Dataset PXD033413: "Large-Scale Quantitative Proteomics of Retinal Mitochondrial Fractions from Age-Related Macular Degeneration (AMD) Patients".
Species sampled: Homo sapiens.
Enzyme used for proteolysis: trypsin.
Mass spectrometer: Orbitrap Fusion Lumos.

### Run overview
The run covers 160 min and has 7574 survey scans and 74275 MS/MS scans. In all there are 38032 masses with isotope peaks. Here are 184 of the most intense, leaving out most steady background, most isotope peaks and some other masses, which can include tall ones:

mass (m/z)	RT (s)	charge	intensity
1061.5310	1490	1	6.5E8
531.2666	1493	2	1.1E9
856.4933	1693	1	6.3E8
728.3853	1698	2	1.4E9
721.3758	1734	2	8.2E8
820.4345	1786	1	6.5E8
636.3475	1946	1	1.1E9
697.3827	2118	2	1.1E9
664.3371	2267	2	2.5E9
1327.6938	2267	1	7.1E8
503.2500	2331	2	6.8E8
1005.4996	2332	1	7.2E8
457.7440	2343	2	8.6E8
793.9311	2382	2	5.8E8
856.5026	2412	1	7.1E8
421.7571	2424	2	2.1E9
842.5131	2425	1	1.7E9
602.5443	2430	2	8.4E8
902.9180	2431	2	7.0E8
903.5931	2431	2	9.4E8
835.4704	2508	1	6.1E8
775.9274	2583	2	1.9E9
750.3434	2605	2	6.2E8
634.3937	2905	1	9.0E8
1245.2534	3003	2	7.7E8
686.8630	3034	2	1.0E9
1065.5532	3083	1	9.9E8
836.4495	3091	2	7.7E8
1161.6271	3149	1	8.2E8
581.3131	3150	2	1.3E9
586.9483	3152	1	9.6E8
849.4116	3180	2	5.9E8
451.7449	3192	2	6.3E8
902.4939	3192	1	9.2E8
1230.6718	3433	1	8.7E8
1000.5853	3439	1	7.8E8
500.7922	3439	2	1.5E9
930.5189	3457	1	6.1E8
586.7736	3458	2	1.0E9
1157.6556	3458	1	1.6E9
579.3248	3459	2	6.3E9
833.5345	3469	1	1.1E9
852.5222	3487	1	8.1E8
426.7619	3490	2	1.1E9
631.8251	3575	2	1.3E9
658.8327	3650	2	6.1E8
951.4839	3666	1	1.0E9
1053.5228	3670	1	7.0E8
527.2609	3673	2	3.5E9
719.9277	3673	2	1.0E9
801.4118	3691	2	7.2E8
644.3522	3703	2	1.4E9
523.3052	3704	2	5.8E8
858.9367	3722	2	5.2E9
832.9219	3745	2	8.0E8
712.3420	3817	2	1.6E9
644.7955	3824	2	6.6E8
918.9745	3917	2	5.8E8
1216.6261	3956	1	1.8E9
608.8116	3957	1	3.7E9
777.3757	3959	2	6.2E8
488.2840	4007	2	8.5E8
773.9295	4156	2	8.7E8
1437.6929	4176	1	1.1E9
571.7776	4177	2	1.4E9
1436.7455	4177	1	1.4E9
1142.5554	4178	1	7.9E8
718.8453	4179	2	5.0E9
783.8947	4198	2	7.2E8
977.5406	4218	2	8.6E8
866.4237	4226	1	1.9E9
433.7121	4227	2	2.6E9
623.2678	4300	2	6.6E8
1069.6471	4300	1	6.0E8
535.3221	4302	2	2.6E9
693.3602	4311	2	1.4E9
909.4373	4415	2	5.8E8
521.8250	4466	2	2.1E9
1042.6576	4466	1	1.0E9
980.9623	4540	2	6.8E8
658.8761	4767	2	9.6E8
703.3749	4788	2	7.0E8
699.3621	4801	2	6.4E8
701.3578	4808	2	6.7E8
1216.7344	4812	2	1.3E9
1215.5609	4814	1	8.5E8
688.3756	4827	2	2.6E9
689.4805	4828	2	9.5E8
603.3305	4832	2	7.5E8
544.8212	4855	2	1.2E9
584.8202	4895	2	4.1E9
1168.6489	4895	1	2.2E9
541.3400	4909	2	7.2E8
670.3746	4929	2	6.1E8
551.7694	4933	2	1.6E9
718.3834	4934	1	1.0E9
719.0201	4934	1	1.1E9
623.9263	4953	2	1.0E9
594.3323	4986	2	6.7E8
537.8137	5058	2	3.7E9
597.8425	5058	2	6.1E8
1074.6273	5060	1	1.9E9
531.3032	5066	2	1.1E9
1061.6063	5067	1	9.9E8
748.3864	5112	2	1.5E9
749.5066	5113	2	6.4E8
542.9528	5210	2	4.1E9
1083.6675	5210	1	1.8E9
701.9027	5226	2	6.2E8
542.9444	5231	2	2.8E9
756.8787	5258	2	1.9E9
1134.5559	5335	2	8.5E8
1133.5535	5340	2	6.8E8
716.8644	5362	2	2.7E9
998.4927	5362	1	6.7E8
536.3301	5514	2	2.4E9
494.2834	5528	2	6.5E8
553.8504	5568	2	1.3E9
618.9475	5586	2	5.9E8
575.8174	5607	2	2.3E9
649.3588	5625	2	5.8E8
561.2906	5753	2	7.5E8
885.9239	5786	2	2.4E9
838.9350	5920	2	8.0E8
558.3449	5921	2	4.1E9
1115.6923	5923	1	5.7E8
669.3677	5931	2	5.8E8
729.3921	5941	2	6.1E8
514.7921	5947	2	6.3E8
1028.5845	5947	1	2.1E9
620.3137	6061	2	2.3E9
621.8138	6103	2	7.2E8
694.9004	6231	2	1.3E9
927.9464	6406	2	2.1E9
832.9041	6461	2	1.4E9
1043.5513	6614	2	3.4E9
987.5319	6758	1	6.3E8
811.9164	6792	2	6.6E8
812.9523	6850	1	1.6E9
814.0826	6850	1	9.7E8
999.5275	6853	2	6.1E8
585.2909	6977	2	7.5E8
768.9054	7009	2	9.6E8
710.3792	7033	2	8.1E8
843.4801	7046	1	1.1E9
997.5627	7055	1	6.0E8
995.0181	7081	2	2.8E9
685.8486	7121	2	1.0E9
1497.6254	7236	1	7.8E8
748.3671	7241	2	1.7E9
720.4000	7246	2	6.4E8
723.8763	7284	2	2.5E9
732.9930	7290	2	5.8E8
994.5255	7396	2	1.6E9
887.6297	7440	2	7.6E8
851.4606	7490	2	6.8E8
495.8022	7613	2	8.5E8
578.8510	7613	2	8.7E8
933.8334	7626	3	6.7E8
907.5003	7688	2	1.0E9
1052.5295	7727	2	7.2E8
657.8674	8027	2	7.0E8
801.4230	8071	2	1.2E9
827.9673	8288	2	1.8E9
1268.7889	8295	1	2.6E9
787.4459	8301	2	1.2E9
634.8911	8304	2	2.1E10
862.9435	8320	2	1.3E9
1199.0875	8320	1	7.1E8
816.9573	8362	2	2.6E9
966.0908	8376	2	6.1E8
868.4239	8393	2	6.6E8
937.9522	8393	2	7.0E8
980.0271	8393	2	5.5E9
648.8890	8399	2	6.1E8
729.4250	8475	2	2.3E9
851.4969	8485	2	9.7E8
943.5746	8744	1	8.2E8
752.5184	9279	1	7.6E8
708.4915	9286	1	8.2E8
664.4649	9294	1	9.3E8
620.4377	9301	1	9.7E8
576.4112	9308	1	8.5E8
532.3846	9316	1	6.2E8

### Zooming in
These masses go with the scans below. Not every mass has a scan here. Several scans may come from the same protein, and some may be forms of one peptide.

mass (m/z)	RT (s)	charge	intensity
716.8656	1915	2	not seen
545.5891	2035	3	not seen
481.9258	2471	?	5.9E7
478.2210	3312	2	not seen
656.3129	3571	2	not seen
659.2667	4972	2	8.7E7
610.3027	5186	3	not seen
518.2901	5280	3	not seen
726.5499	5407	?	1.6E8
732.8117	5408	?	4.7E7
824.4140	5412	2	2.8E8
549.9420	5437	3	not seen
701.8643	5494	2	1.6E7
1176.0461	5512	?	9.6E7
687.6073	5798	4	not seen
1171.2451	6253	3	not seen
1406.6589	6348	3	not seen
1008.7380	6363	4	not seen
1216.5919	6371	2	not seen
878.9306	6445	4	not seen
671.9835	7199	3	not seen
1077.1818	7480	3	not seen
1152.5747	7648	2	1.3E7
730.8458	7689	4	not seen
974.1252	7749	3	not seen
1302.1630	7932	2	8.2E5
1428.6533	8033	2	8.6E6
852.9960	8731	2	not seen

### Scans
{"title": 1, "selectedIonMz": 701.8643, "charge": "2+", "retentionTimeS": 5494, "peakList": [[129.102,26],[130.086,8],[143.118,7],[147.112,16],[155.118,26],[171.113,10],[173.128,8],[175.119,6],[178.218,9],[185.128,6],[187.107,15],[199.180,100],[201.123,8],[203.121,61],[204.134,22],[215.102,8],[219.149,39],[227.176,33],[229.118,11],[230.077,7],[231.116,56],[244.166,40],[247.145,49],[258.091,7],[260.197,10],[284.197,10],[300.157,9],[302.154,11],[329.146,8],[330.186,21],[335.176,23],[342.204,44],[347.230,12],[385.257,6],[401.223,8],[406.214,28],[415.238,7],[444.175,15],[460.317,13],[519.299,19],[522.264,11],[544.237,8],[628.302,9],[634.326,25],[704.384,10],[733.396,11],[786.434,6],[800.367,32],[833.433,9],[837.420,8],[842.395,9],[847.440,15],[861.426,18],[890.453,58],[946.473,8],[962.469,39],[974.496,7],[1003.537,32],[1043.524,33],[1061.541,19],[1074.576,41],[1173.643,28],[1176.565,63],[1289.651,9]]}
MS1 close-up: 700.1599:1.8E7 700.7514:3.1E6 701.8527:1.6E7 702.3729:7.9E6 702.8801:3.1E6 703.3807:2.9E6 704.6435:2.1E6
Assigned peaks: 199.180: a2, 1176.565: y11, 342.204: b3, 962.469: y9, 1043.524: y10-H2O, 227.176: b2, 406.214: y4, 129.102: y1-H2O, 204.134: y2, 1061.541: y10, 519.299: y5, 147.112: y1, 187.107: y2-NH3, 444.175: int. QDAE, 522.264: y10-H2O++, 1289.651: y12, 130.086: y1-NH3
Call: LLDVQDAEIMAGK [probable, 95%]
From: Adhesion G-protein coupled receptor V1 (ADGRV1, Q8WXG9)
Probably mixed in: VMVALGEEDLSIK (2+, m/z 702.37): 231.116: b2, 260.197: y2, 330.186: b3, 347.230: y3, 401.223: b4, 460.317: y4, 704.384: y6, 833.433: y7, 890.453: y8, 1003.537: y9, 1074.576: y10, 1173.643: y11

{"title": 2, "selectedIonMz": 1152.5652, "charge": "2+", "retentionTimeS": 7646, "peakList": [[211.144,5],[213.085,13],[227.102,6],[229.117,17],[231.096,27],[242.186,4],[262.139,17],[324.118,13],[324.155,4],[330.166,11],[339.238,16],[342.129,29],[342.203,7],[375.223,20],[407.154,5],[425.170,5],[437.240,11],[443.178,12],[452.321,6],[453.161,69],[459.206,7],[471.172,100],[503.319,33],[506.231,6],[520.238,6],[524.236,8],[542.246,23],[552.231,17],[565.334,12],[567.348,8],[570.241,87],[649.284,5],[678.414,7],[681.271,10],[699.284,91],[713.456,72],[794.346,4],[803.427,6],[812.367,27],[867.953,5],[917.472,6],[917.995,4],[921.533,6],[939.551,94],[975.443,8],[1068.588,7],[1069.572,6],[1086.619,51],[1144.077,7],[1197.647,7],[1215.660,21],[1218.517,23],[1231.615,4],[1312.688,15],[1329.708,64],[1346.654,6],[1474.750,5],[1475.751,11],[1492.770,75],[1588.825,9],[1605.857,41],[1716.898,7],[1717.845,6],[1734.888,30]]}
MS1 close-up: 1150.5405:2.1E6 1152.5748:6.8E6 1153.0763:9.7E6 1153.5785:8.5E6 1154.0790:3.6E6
Assigned peaks: 471.172: b4, 939.551: y8, 699.284: b6, 570.241: b5, 1492.770: y12, 713.456: y6, 453.161: b4-H2O, 1329.708: y11, 1086.619: y9, 1605.857: y13, 503.319: y4, 1734.888: y14, 342.129: b3, 231.096: int. ET, 812.367: b7, 1218.517: b10, 542.246: a5, 1215.660: y10, 375.223: y3, 552.231: b5-H2O, 229.117: int. EV, 262.139: y2, 339.238: int. PIK, 1312.688: y11-NH3, 324.118: b3-H2O, 213.085: a2, 565.334: int. PEPIK, 443.178: a4, 330.166: int. TEV, 437.240: int. PEPI, 1475.751: y12-NH3, 681.271: b6-H2O, 1588.825: y13-NH3, 567.348: int. PIKLD, 342.203: int. VEL, 678.414: int. PEPIKL, 459.206: int. ETEV, 1197.647: y10-H2O, 1716.898: y14-H2O, 452.321: int. PIKL, 227.102: int. PE, 803.427: y13++, 921.533: y8-H2O, 520.238: int. ELYN, 407.154: int. YNE, 1474.750: y12-H2O, 211.144: int. PI, 867.953: y14++, 324.155: int. PEP, 242.186: int. IK
Call: (-17.03)-QETEVELYNEFPEPIKLDK [confident, 99%]
From: Ras-related protein Rab-7a (RAB7A, P51149)

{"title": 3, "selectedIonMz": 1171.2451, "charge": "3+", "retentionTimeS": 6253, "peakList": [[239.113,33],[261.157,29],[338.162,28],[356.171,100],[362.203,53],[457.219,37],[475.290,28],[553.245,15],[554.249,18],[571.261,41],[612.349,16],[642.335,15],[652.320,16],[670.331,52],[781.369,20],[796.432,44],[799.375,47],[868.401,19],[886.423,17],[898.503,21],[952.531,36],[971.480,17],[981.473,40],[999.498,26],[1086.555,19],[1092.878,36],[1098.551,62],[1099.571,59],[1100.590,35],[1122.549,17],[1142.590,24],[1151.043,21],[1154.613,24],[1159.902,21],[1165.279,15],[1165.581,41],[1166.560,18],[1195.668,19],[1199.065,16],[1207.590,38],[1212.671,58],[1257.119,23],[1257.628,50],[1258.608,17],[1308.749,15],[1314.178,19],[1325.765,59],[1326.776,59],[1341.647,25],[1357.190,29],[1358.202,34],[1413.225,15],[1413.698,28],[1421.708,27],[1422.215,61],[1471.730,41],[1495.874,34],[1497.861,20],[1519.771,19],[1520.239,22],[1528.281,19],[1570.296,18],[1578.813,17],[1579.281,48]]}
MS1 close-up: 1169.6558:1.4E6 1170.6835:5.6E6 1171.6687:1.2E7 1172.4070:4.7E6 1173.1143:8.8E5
Assigned peaks: 356.171: b3, 1098.551: b10, 1422.215: y25++ 13C, 1326.776: y11 13C, 1325.765: y11, 1212.671: y10, 362.203: y3, 670.331: b6, 1257.628: y22++ 13C, 799.375: b7, 796.432: y7, 571.261: b5, 1165.581: p-NH3+++, 981.473: b9-H2O, 1207.590: y21++, 457.219: b4, 952.531: y8, 1495.874: y13, 239.113: int. HT, 261.157: y2, 1357.190: y24++, 475.290: y4, 338.162: b3-H2O, 1421.708: y25++, 999.498: b9, 1341.647: b12, 1257.119: y22++, 898.503: y16++, 781.369: b7-H2O, 1528.281: y27++, 1195.668: y10-NH3, 1519.771: y27-NH3++, 868.401: b8-H2O, 1570.296: y28-NH3++, 1578.813: y28++, 886.423: b8, 1199.065: y21-NH3++, 612.349: y5, 652.320: b6-H2O, 642.335: a6, 1308.749: y11-NH3, 553.245: b5-H2O
Call: FAHTNVESLVNEYD(-18.01)DNGEGIILFRPSHLTNK [possible, 45%]; FAHTNVESLVNEYDD(-18.01)NGEGIILFRPSHLTNK [possible, 45%]
From: Protein disulfide-isomerase A3 (PDIA3, P30101)

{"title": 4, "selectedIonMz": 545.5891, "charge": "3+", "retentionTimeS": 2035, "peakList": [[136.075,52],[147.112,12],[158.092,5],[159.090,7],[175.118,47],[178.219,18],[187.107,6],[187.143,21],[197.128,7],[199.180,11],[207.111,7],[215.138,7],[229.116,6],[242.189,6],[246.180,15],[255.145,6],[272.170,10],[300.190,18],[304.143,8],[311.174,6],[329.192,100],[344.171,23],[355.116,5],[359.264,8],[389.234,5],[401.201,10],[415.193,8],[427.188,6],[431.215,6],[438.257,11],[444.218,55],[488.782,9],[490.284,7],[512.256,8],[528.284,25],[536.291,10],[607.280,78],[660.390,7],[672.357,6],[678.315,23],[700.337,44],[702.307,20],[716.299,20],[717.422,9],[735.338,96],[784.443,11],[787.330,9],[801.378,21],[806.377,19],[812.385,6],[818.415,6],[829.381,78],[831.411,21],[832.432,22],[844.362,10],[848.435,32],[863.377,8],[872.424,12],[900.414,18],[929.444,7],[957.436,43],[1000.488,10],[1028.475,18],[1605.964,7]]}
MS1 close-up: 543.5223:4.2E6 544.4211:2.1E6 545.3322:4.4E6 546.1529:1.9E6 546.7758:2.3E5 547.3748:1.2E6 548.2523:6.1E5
Assigned peaks: 329.192: y3, 735.338: y7, 607.280: y5, 829.381: b7, 444.218: y4, 136.075: imm. Y, 175.118: y1, 700.337: b6, 957.436: b9, 678.315: y6, 806.377: y8, 900.414: b8, 1028.475: b10, 872.424: a8, 272.170: y2, 415.193: b7++, 304.143: y5++, 929.444: a9, 427.188: y4-NH3, 255.145: y2-NH3, 158.092: y1-NH3
Call: IFRD(-18.01)GEEAGAYDGPR [likely, 70%]; IFRDGE(-18.01)EAGAYDGPR [unlikely, 10%]
From: Protein disulfide-isomerase A3 (PDIA3, P30101)

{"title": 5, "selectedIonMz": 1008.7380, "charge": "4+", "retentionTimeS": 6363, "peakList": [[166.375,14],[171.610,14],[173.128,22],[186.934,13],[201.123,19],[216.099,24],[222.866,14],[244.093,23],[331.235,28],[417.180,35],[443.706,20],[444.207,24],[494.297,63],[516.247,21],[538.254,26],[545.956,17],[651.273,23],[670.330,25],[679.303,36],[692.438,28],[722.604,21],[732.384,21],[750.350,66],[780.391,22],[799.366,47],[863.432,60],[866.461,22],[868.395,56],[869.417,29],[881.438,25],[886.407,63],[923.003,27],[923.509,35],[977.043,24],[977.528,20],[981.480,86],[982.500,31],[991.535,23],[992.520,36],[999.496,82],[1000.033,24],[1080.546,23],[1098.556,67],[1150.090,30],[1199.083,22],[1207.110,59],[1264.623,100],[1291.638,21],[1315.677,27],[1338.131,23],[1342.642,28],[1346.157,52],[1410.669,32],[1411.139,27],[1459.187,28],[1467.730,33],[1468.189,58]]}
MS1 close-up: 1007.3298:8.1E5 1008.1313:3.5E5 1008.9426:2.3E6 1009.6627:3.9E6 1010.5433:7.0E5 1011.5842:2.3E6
Assigned peaks: 1264.623: y22++, 981.480: b9-H2O, 999.496: b9, 1098.556: b10, 886.407: b8, 863.432: y7-H2O, 1207.110: y21++, 868.395: b8-H2O, 1346.157: y23++, 799.366: b7, 923.509: y15++ 13C, 1410.669: y24++, 1459.187: y25-NH3++, 1315.677: y11, 923.003: y15++, 538.254: y4, 670.330: b6, 881.438: y7, 216.099: int. TN, 444.207: int. TNVE, 244.093: int. NE, 1080.546: b10-H2O, 173.128: int. SL-CO, 866.461: y14++, 780.391: y6, 443.706: b8++, 201.123: int. SL
Call: FAHTNVESLVNEYDDN(-17.03)GEGIILFRPSHLTNKFEDK [unlikely, 35%]
From: Protein disulfide-isomerase A3 (PDIA3, P30101), if the peptide is right

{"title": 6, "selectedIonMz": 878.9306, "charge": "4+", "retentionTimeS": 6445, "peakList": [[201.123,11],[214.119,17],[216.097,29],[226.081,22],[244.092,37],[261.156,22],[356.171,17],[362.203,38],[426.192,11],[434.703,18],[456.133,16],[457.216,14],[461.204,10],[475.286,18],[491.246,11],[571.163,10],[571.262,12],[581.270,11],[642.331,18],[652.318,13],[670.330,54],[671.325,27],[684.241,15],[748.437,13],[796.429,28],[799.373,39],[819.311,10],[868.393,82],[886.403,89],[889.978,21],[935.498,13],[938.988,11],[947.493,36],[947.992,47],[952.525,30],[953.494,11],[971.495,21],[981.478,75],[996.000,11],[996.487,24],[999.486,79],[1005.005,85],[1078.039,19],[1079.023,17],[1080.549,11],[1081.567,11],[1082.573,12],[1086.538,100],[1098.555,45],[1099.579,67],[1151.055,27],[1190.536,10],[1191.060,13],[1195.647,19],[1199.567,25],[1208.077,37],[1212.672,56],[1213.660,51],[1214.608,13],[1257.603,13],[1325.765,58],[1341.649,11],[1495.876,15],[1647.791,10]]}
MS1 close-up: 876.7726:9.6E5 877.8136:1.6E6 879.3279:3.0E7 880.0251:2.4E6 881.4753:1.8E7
Assigned peaks: 1086.538: y19++, 886.403: b8, 1005.005: y18++, 868.393: b8-H2O, 999.486: b9, 981.478: y26+++, 1325.765: y11, 1212.672: y10, 670.330: b6, 947.992: y17++ 13C, 1098.555: b10, 799.373: b7, 362.203: y3, 1208.077: y21++, 244.092: int. NE, 947.493: y17++, 952.525: y8, 216.097: int. TN, 796.429: y7, 671.325: b12++, 1151.055: y20++, 1199.567: y21-NH3++, 996.487: y18-NH3++, 226.081: int. NE-H2O, 261.156: y2, 889.978: y16++, 971.495: a9, 1195.647: y10-NH3, 642.331: a6, 434.703: b8-H2O++, 475.286: y4, 356.171: b3, 214.119: int. NV, 1495.876: y13, 457.216: b4, 1257.603: y22++, 748.437: y13++, 935.498: y8-NH3, 652.318: b6-H2O, 571.262: b5, 1082.573: y9-NH3, 1341.649: b12, 201.123: int. SL, 996.000: y18-H2O++, 938.988: y17-NH3++, 491.246: b9-H2O++, 1080.549: b10-H2O, 1647.791: y29++
Call: FAHTNVESLVNEYDDN(-17.03)GEGIILFRPSHLTNK [likely, 70%]
From: Protein disulfide-isomerase A3 (PDIA3, P30101), if the peptide is right

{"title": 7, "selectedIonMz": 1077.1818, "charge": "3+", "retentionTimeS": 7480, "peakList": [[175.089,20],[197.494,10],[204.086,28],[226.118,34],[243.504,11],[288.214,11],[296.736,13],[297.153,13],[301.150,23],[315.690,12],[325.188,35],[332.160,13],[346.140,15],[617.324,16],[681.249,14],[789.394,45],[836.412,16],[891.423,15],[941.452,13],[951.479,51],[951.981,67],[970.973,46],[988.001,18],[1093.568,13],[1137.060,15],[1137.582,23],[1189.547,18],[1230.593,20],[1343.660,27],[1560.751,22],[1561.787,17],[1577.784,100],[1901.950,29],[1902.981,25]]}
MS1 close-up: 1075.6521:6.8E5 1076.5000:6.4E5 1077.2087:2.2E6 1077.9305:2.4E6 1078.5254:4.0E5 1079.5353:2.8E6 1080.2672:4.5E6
Assigned peaks: 1577.784: y13, 951.981: y16++ 13C, 951.479: y16++, 789.394: y13++, 325.188: int. PQV, 226.118: int. PQ, 1901.950: y16, 1343.660: y11, 301.150: int. SNV, 1560.751: y13-NH3, 175.089: a2, 1230.593: y10, 617.324: y5, 1137.060: y20++, 681.249: b6, 297.153: int. APQ, 1093.568: y19++
Call: AMDDTFYLSNVAPQVPHLNQNAWNNLEK [probable, 90%]
From: Endonuclease G, mitochondrial (ENDOG, Q14249)

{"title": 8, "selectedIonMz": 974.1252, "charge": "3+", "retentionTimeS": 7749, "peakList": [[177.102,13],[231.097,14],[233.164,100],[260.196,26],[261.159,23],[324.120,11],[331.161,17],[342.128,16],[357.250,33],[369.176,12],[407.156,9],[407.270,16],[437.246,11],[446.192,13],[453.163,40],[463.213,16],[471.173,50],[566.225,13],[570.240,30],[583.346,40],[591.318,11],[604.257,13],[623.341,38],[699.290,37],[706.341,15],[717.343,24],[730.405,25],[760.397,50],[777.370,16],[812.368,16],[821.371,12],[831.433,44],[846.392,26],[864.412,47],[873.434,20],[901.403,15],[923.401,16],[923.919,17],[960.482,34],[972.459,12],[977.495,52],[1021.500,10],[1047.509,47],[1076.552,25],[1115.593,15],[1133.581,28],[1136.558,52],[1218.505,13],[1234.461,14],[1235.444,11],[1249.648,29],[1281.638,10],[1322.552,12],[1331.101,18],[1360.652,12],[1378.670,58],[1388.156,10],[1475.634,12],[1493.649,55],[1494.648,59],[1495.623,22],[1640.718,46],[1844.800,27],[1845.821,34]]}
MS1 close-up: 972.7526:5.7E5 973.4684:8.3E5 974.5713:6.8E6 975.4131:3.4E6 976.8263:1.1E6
Assigned peaks: 233.164: a2, 1494.648: y13 13C, 1493.649: y13, 977.495: b9, 760.397: y6, 864.412: b8, 1047.509: y9, 1640.718: y14, 831.433: y7, 623.341: y5, 960.482: y8, 1133.581: b11, 1844.800: y16, 260.196: y2, 846.392: b8-H2O, 1076.552: b10, 261.159: b2, 1331.101: b24++, 331.161: int. SDK, 777.370: b7, 407.270: y3, 812.368: y14-NH3++, 463.213: b4, 706.341: b6, 1115.593: b11-H2O, 972.459: y17++, 1475.634: y13-H2O, 591.318: b5
Call: FISDKDASIVGFFD(-18.01)DSFSEAHSEFLK [possible, 40%]; FISDKDASIVGFFDD(-18.01)SFSEAHSEFLK [possible, 40%]; FISDKDASIVGFFDDS(-18.01)FSEAHSEFLK [unlikely, 10%]
From: Protein disulfide-isomerase A3 (PDIA3, P30101)

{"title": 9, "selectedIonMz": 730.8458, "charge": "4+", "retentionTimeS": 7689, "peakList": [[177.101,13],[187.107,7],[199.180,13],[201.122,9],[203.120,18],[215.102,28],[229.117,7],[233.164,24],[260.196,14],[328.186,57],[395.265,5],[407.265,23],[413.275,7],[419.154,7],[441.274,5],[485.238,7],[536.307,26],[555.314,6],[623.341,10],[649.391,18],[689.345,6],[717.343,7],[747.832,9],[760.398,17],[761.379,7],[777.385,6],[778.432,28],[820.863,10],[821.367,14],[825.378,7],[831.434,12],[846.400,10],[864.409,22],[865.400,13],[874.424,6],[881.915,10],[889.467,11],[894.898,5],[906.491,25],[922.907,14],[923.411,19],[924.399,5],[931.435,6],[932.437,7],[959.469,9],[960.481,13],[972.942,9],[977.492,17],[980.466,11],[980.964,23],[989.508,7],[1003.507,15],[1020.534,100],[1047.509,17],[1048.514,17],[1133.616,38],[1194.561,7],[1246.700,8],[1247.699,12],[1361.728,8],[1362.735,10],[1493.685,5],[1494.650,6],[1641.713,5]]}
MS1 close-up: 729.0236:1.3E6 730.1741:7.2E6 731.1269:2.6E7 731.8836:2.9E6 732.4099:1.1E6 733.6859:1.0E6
Assigned peaks: 536.307: y4, 233.164: a2, 407.265: y3, 864.409: b8, 923.411: y16++ 13C, 1048.514: y9 13C, 1047.509: y9, 760.398: y6, 977.492: b9, 260.196: y2, 821.367: y14++ 13C, 922.907: y16++, 960.481: y8, 831.434: y7, 846.400: b8-H2O, 820.863: y14++, 623.341: y5
Call: FISDKDASIVGFFD(-18.01)DSFSEAHSEFLK [possible, 40%]; FISDKDASIVGFFDD(-18.01)SFSEAHSEFLK [possible, 40%]; FISDKDASIVGFFDDS(-18.01)FSEAHSEFLK [unlikely, 10%]
From: Protein disulfide-isomerase A3 (PDIA3, P30101)

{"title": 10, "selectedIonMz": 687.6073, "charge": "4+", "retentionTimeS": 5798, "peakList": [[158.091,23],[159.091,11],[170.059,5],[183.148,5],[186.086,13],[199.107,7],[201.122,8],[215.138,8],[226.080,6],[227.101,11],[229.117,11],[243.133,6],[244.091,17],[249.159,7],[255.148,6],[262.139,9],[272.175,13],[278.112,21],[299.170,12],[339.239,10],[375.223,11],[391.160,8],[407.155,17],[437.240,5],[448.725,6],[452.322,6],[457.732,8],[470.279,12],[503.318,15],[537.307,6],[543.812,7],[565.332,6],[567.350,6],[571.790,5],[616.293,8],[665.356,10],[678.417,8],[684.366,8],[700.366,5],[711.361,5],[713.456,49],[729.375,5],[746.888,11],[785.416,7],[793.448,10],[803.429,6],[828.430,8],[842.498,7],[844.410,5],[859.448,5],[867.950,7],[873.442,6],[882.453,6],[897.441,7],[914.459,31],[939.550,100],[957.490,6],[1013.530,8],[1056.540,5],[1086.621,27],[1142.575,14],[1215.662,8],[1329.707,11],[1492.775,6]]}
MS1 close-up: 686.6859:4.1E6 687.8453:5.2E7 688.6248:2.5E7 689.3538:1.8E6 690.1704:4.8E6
Relative to scan 2, the neutral mass is about 443.28 Da heavier. The peaks in common include that scan's y6, y8, y9, y10, y11, y12, y13++ and y14++. Moved by the same mass: scan 2's b3 to 785.416 (b7 here), b4 to 914.459 (b8 here), b5 to 1013.530 (b9 here), b6 to 1142.575 (b10 here).
Assigned peaks: 939.550: y8, 713.456: y6, 914.459: b8, 1086.621: y9, 158.091: a2, 278.112: int. YN, 244.091: int. NE, 407.155: int. YNE, 503.318: y4, 1142.575: b10, 186.086: b2, 470.279: y8++, 299.170: b3, 746.888: y12++, 1329.707: y11, 227.101: int. PE, 229.117: int. EV, 375.223: y3, 339.239: int. PIK, 665.356: y11++, 262.139: y2, 201.122: int. EV-CO, 215.138: int. EL-CO, 684.366: b6, 1215.662: y10, 391.160: int. NEF, 1013.530: b9, 457.732: b8++, 678.417: int. PEPIKL, 842.498: y7, 543.812: y9++, 785.416: b7, 867.950: y14++, 199.107: int. PE-CO, 226.080: int. NE-H2O, 803.429: y13++, 448.725: b8-H2O++, 1492.775: y12, 565.332: int. PEPIK, 452.322: int. PIKL, 567.350: int. PIKLD, 243.133: int. EL, 437.240: int. PEPI, 571.790: b10++
Call: NALKQETEVELYNEFPEPIKLDK [confident, 99%]
From: Ras-related protein Rab-7a (RAB7A, P51149)
Probably mixed in: WLQLTHEVEVQYYNIK (3+, m/z 688.36): 537.307: y4, 700.366: y5, 828.430: y6, 1056.540: y8

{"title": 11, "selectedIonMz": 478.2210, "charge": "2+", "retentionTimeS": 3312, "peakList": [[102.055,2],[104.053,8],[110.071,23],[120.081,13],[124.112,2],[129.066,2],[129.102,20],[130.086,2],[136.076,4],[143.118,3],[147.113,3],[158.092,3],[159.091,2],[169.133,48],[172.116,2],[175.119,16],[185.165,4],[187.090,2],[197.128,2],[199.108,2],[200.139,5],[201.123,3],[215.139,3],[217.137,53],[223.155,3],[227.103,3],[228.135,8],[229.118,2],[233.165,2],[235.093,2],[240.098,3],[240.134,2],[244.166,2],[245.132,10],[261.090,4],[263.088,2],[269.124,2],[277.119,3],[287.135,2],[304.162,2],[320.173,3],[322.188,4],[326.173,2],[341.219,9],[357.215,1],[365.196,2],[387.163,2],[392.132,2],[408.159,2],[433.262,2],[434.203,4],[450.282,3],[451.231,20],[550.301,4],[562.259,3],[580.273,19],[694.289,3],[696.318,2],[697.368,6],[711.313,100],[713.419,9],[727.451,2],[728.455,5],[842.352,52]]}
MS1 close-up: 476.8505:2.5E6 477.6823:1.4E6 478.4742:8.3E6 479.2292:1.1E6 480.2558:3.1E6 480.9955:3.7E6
Assigned peaks: 711.313: y5, 217.137: a2, 842.352: y6, 451.231: y3, 580.273: y4, 175.119: y1, 120.081: imm. F, 245.132: b2, 104.053: imm. M, 261.090: int. ME, 434.203: y3-NH3, 277.119: int. EF, 562.259: y4-H2O, 158.092: y1-NH3, 694.289: y5-NH3, 287.135: y2-NH3, 102.055: imm. E, 392.132: int. MME, 304.162: y2, 408.159: int. MEF, 235.093: int. MM-CO, 263.088: int. MM
Call: IMMEFER [confident, 99%]
From: Charged multivesicular body protein 2a (CHMP2A, O43633)

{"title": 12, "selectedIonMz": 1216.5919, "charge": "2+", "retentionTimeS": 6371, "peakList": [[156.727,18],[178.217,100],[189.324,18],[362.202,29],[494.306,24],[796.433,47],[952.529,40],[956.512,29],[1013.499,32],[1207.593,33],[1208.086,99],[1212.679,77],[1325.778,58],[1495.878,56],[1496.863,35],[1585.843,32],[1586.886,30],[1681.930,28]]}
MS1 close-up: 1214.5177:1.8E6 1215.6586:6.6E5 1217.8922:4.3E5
Assigned peaks: 1208.086: p-NH3++, 1212.679: y10, 1325.778: y11, 1495.878: y13, 796.433: y7, 952.529: y8, 1207.593: p-H2O++, 362.202: y3, 1681.930: y15
Call: NEYDDNGEGIILFRPSHLTNK [probable, 90%]
From: Protein disulfide-isomerase A3 (PDIA3, P30101)

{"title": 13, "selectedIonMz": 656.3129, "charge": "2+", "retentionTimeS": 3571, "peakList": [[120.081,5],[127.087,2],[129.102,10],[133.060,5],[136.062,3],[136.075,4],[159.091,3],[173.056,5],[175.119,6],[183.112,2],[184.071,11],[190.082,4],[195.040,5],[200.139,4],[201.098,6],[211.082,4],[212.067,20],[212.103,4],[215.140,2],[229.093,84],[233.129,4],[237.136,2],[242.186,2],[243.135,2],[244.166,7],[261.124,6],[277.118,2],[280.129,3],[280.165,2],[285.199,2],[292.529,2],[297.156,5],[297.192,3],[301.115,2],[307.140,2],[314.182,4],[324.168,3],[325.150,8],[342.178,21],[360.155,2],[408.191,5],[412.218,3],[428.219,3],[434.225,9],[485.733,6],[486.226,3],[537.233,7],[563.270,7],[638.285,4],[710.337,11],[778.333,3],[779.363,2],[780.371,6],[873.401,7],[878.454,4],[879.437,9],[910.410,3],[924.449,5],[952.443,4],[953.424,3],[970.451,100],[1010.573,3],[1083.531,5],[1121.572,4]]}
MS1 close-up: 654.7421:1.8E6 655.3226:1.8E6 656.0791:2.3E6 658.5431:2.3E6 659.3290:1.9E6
Assigned peaks: 970.451: y8, 229.093: b2, 342.178: b3, 212.067: b2-NH3, 710.337: y6, 129.102: y1-H2O, 434.225: y4, 325.150: b3-NH3, 537.233: int. PYFE, 873.401: y7, 563.270: y5, 261.124: int. PY, 485.733: y8++, 201.098: a2, 1083.531: y9, 120.081: imm. F, 408.191: int. PYF, 952.443: y8-H2O, 233.129: int. PY-CO, 211.082: b2-H2O, 200.139: y2-H2O, 314.182: a3, 638.285: int. PYFET, 136.075: imm. Y, 324.168: b3-H2O, 953.424: y8-NH3, 277.118: int. FE
Call: NNIPYFETS(+27.99)AK [likely, 65%]; NNIPYFET(+27.99)SAK [unlikely, 25%]
From: Ras-related protein Rab-7a (RAB7A, P51149)

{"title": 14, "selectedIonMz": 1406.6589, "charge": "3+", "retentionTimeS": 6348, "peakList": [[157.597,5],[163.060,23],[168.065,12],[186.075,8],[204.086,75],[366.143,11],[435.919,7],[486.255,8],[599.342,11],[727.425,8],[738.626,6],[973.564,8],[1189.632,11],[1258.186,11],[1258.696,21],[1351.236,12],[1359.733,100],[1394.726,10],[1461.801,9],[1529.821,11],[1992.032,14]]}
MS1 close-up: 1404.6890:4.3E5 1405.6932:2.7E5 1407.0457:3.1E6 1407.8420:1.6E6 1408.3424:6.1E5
Assigned peaks: no ion series assigned
Call: unassigned

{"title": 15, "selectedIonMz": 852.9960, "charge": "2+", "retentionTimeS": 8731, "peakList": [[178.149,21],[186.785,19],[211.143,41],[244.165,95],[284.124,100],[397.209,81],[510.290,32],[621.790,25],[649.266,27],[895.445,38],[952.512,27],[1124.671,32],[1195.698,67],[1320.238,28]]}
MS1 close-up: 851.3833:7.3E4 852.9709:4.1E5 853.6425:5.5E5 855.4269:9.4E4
Assigned peaks: 284.124: b3, 244.165: y2, 397.209: b4, 1195.698: y11, 211.143: int. PL, 895.445: b9, 1124.671: y10, 510.290: b5
Call: (+27.99)-SAPLIADQAVLQLLPK [unlikely, 35%]; S(+27.99)APLIADQAVLQLLPK [unlikely, 5%]
From: Neutral cholesterol ester hydrolase 1 (NCEH1, Q6PIU2), if the peptide is right

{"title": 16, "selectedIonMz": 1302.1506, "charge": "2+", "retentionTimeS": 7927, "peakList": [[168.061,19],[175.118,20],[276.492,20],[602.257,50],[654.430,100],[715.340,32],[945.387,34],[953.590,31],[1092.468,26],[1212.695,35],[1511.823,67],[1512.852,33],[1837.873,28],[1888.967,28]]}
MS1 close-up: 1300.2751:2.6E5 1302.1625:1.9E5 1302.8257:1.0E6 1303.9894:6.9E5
Assigned peaks: 654.430: y6, 1511.823: y15, 602.257: b5, 1212.695: y12, 945.387: b8, 715.340: b6, 953.590: y9, 1888.967: y18, 1092.468: b9, 175.118: y1
Call: TFSHELS(+27.99)DFGLESTAGEIPVVAIR [possible, 40%]
From: Protein disulfide-isomerase A3 (PDIA3, P30101), if the peptide is right

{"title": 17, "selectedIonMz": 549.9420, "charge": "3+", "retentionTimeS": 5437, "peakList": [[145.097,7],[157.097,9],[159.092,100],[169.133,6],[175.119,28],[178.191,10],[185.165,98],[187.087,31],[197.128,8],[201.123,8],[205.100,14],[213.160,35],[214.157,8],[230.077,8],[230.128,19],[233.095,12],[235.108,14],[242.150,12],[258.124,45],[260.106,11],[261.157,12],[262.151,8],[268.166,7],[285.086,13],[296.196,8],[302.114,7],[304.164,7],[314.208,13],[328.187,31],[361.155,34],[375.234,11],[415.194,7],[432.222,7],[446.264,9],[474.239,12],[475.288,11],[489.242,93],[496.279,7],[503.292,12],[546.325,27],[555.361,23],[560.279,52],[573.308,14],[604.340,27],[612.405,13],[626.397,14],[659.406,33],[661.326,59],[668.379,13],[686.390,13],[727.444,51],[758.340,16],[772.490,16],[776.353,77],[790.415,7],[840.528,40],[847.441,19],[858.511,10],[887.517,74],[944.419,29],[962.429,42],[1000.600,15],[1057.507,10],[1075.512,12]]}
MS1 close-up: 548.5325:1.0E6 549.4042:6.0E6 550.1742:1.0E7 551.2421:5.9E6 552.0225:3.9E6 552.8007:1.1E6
Assigned peaks: 159.092: imm. W, 185.165: a2, 489.242: y4, 776.353: y7, 661.326: y6, 560.279: y5, 962.429: y8, 213.160: b2, 361.155: int. TMQ, 944.419: y8-H2O, 175.119: y1, 758.340: y7-H2O, 205.100: int. TM-CO, 573.308: b5, 314.208: b3, 686.390: b6, 668.379: b6-H2O, 242.150: int. QI, 1075.512: y9, 233.095: int. TM, 474.239: int. TMQI, 260.106: int. MQ, 1057.507: y9-H2O, 201.123: int. VT, 296.196: b3-H2O, 432.222: y3, 302.114: int. WD, 415.194: y3-NH3, 304.164: y2
Call: LVTMQIWDTAGQER [confident, 99%]
From: Ras-related protein Rab-7a (RAB7A, P51149)

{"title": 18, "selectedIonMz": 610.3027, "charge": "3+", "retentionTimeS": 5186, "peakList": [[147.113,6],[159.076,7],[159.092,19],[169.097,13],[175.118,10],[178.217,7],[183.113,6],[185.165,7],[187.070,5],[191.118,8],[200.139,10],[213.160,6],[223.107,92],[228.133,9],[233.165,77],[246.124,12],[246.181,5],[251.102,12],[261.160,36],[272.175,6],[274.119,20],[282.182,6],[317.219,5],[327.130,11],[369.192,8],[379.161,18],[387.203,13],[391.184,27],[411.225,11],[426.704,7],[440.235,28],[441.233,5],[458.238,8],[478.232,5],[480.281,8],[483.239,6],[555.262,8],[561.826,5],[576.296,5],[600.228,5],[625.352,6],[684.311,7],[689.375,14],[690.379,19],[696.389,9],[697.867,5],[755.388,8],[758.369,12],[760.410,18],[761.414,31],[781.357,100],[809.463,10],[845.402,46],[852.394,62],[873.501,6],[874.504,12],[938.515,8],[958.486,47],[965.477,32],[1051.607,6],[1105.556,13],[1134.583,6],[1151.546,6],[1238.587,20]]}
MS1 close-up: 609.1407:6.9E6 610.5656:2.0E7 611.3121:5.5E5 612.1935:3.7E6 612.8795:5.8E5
Assigned peaks: 781.357: y6, 223.107: a2, 852.394: y7, 965.477: y8, 440.235: y3, 391.184: y6++, 1238.587: y10, 274.119: int. SW, 159.092: imm. W, 379.161: b3, 387.203: int. ISW, 169.097: int. AP, 251.102: b2, 246.124: int. SW-CO, 411.225: int. LAPE, 200.139: int. QV-CO, 175.118: y1, 228.133: int. QV, 555.262: y4, 369.192: int. ISW-H2O, 458.238: int. SWLA, 684.311: y5, 185.165: int. VI-CO, 426.704: y7++, 483.239: y8++, 213.160: int. VI, 282.182: int. LAP, 478.232: b4
Call: SYQVISWLAPEDHQR [confident, 99%]
From: UDP-glucuronosyltransferase 3A2 (UGT3A2, Q3SY77)
Probably mixed in: LFLSYDYAVK (2+, m/z 609.82): 147.113: y1, 246.181: y2, 261.160: b2, 317.219: y3, 480.281: y4, 758.369: y6, 845.402: y7, 958.486: y8, 1105.556: y9

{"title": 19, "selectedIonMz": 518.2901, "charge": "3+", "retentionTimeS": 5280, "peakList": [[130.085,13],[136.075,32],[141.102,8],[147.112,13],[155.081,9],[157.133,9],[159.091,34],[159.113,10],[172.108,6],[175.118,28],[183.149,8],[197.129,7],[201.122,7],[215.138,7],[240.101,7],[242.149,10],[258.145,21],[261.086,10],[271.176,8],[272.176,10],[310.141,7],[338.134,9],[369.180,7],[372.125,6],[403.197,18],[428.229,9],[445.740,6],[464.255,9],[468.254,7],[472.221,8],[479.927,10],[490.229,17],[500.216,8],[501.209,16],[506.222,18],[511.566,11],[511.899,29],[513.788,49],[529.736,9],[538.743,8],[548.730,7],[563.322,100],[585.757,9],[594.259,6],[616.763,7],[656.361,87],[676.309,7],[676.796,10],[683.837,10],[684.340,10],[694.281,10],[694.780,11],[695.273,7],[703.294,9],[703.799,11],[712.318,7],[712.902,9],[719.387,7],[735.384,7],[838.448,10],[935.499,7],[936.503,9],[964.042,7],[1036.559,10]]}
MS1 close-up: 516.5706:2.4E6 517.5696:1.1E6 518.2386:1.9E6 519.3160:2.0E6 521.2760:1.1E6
Assigned peaks: 563.322: y9++, 656.361: y10++, 513.788: y8++, 159.091: imm. W, 175.118: y1, 242.149: b3, 428.229: b4, 464.255: y7++, 712.902: y11++
Call: GALWVVEQLRPER [confident, 99%]
From: Endonuclease G, mitochondrial (ENDOG, Q14249)

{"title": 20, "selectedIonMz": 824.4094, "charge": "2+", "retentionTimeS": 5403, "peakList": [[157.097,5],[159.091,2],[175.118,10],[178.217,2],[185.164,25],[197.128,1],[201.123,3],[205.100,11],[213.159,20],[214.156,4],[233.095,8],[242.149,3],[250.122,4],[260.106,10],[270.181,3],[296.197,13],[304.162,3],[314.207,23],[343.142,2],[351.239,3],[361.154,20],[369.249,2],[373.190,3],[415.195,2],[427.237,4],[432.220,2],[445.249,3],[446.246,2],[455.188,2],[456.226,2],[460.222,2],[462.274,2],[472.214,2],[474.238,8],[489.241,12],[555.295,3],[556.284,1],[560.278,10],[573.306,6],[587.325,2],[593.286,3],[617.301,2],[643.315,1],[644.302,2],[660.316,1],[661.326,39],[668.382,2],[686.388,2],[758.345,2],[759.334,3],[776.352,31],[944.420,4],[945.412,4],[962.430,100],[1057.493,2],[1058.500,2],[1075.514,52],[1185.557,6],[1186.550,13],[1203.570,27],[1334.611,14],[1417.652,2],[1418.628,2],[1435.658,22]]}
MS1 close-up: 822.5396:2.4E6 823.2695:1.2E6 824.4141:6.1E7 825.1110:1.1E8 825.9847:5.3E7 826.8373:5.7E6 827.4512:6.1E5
Same neutral mass as scan 17, at another charge. Shared peaks include scan 17's y2, y3, y4, y5, y6, y7, y8 and y9.
Assigned peaks: 962.430: y8, 1075.514: y9, 661.326: y6, 776.352: y7, 1203.570: y10, 185.164: a2, 314.207: b3, 1435.658: y12, 361.154: int. TMQ, 213.159: b2, 1334.611: y11, 1186.550: y10-NH3, 296.197: b3-H2O, 489.241: y4, 205.100: int. TM-CO, 560.278: y5, 260.106: int. MQ, 175.118: y1, 233.095: int. TM, 474.238: int. TMQI, 573.306: b5, 1185.557: y10-H2O, 427.237: b4-H2O, 945.412: y8-NH3, 214.156: int. QI-CO, 944.420: y8-H2O, 304.162: y2, 373.190: int. MQI, 242.149: int. QI, 593.286: y10-H2O++, 555.295: b5-H2O, 445.249: b4, 201.123: int. VT, 686.388: b6, 432.220: y3, 668.382: b6-H2O, 460.222: int. VTMQ, 644.302: y6-NH3, 1418.628: y12-NH3, 159.091: imm. W, 472.214: y4-NH3, 1417.652: y12-H2O, 343.142: int. TMQ-H2O, 758.345: y7-H2O, 415.195: y3-NH3, 643.315: y6-H2O, 556.284: b5-NH3
Call: LVTMQIWDTAGQER [confident, 99%]
From: Ras-related protein Rab-7a (RAB7A, P51149)

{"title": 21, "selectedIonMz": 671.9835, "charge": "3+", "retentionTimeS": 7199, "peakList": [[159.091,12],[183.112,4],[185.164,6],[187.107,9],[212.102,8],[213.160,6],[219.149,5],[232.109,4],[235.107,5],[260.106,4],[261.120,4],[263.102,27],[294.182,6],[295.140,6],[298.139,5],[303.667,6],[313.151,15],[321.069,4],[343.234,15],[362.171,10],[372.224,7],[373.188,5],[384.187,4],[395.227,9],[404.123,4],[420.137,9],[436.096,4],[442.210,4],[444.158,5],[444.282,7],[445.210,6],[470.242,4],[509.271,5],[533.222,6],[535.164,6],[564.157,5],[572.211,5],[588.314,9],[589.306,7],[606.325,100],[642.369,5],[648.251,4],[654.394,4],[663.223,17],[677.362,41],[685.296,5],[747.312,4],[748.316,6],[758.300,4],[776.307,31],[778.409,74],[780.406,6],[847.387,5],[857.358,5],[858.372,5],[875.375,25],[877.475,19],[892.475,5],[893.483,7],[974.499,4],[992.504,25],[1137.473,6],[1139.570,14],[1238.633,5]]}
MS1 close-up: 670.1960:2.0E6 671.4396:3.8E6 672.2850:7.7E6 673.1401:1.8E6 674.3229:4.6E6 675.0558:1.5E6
Assigned peaks: 606.325: y5, 778.409: y7, 677.362: y6, 776.307: b7, 263.102: int. FD, 992.504: y9, 875.375: b8, 877.475: y8, 663.223: b6, 313.151: int. PNT, 1139.570: y10, 362.171: int. VFD, 420.137: int. C(+57.02)C(+57.02)V, 395.227: y3, 588.314: y5-H2O, 212.102: int. PN, 295.140: int. PNT-H2O, 185.164: int. VL-CO, 213.160: int. VL, 533.222: int. C(+57.02)C(+57.02)VL, 535.164: int. DC(+57.02)C(+57.02)V, 748.316: a7, 303.667: y5++, 1137.473: b10, 294.182: y2, 509.271: y4, 564.157: b5, 373.188: int. C(+57.02)VL, 857.358: b8-H2O, 235.107: int. FD-CO, 1238.633: y11, 404.123: b4, 384.187: int. TAPN, 321.069: int. C(+57.02)C(+57.02), 758.300: b7-H2O, 436.096: int. DC(+57.02)C(+57.02), 232.109: int. C(+57.02)V-CO, 974.499: y9-H2O, 260.106: int. C(+57.02)V
Call: GADC(+57.02)C(+57.02)VLVFDVTAPNTFK [confident, 99%]
From: Ras-related protein Rab-7a (RAB7A, P51149)

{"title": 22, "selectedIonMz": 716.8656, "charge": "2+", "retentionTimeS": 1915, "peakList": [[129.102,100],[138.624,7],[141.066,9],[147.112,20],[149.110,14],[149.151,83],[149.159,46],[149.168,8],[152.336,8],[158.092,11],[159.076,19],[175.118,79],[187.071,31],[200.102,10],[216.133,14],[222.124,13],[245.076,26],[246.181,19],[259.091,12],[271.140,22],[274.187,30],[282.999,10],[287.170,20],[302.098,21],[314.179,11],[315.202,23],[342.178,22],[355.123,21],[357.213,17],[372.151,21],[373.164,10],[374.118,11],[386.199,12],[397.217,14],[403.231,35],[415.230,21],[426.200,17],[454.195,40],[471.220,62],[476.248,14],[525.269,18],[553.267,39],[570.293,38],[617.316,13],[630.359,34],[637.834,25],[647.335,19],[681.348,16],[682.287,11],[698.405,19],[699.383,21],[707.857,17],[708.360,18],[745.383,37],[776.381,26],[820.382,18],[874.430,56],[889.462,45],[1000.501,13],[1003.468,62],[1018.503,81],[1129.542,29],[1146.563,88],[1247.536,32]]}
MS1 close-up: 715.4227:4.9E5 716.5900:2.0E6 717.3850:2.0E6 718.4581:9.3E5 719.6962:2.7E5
Assigned peaks: 1146.563: y9, 1018.503: y8, 175.118: y1, 889.462: y7, 1129.542: y9-NH3, 776.381: y6, 637.834: y10++, 415.230: b4, 287.170: b3, 647.335: y5, 159.076: b2, 708.360: p-NH3++, 707.857: p-H2O++, 681.348: y11++, 397.217: b4-H2O, 1000.501: y8-H2O, 158.092: y1-NH3, 141.066: b2-H2O
Call: ASKQELETELER [confident, 99%]
From: Golgin subfamily A member 5 (GOLGA5, Q8TBA6)

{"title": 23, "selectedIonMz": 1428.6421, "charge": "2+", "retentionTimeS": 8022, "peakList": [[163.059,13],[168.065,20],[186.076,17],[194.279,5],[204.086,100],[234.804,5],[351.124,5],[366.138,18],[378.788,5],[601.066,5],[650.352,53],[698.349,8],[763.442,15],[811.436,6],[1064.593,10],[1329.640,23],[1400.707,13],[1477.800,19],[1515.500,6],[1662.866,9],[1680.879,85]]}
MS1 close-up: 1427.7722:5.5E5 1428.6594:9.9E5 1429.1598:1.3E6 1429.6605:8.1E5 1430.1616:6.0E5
Assigned peaks: 204.086: oxonium HexNAc, 1680.879: Y1, 650.352: y6, 168.065: oxonium HexNAc-2H2O, 1477.800: Y0, 366.138: oxonium HexHexNAc, 186.076: oxonium HexNAc-H2O, 763.442: y7, 1064.593: y10, 698.349: b6-NH3, 811.436: b7-NH3
Call: LN(+1378.48)WTSLLPASFTK [probable, 90%]
From: Neutral cholesterol ester hydrolase 1 (NCEH1, Q6PIU2)

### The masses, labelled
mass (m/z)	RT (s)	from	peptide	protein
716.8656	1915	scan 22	ASKQELETELER	GOLGA5
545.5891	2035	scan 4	IFRD(-18.01)GEEAGAYDGPR (site uncertain)	PDIA3
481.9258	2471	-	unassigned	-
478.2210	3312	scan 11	IMMEFER	CHMP2A
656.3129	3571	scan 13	NNIPYFETS(+27.99)AK (site uncertain)	RAB7A
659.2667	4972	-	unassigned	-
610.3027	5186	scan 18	SYQVISWLAPEDHQR	UGT3A2
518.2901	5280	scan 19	GALWVVEQLRPER	ENDOG
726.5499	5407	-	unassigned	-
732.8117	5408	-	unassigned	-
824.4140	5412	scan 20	LVTMQIWDTAGQER	RAB7A
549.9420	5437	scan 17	LVTMQIWDTAGQER	RAB7A
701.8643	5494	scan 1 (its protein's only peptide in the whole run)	LLDVQDAEIMAGK	ADGRV1 (rests on one peptide)
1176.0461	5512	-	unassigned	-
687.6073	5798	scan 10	NALKQETEVELYNEFPEPIKLDK	RAB7A
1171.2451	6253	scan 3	FAHTNVESLVNEYD(-18.01)DNGEGIILFRPSHLTNK (site uncertain)	PDIA3
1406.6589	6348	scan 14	unassigned	-
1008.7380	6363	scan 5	FAHTNVESLVNEYDDN(-17.03)GEGIILFRPSHLTNKFEDK (only a guess)	PDIA3, if the peptide is right
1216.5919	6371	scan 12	NEYDDNGEGIILFRPSHLTNK	PDIA3
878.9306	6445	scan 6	FAHTNVESLVNEYDDN(-17.03)GEGIILFRPSHLTNK (uncertain)	PDIA3, if the peptide is right
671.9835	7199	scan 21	GADC(+57.02)C(+57.02)VLVFDVTAPNTFK	RAB7A
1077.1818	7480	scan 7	AMDDTFYLSNVAPQVPHLNQNAWNNLEK	ENDOG
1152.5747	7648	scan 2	(-17.03)-QETEVELYNEFPEPIKLDK	RAB7A
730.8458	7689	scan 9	FISDKDASIVGFFD(-18.01)DSFSEAHSEFLK (site uncertain)	PDIA3
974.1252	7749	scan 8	FISDKDASIVGFFD(-18.01)DSFSEAHSEFLK (site uncertain)	PDIA3
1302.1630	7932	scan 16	TFSHELS(+27.99)DFGLESTAGEIPVVAIR (only a guess)	PDIA3, if the peptide is right
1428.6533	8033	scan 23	LN(+1378.48)WTSLLPASFTK	NCEH1
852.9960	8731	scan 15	(+27.99)-SAPLIADQAVLQLLPK (only a guess)	NCEH1, if the peptide is right

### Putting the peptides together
- Scans 2, 10, 13, 17, 20 and 21: 5 peptides of Ras-related protein Rab-7a (RAB7A, P51149). These scans cover residues 56-69, 80-97, 147-157 and 172-194 of its 207 residues.
- Scans 3, 4, 8, 9 and 12: 4 peptides of Protein disulfide-isomerase A3 (PDIA3, P30101). These scans cover residues 105-119, 148-173 and 184-214 of its 505 residues. Scans 5, 6 and 16 may belong here too.
- Scans 7 and 19: 2 peptides of Endonuclease G, mitochondrial (ENDOG, Q14249). These scans cover residues 91-103 and 154-181 of its 297 residues.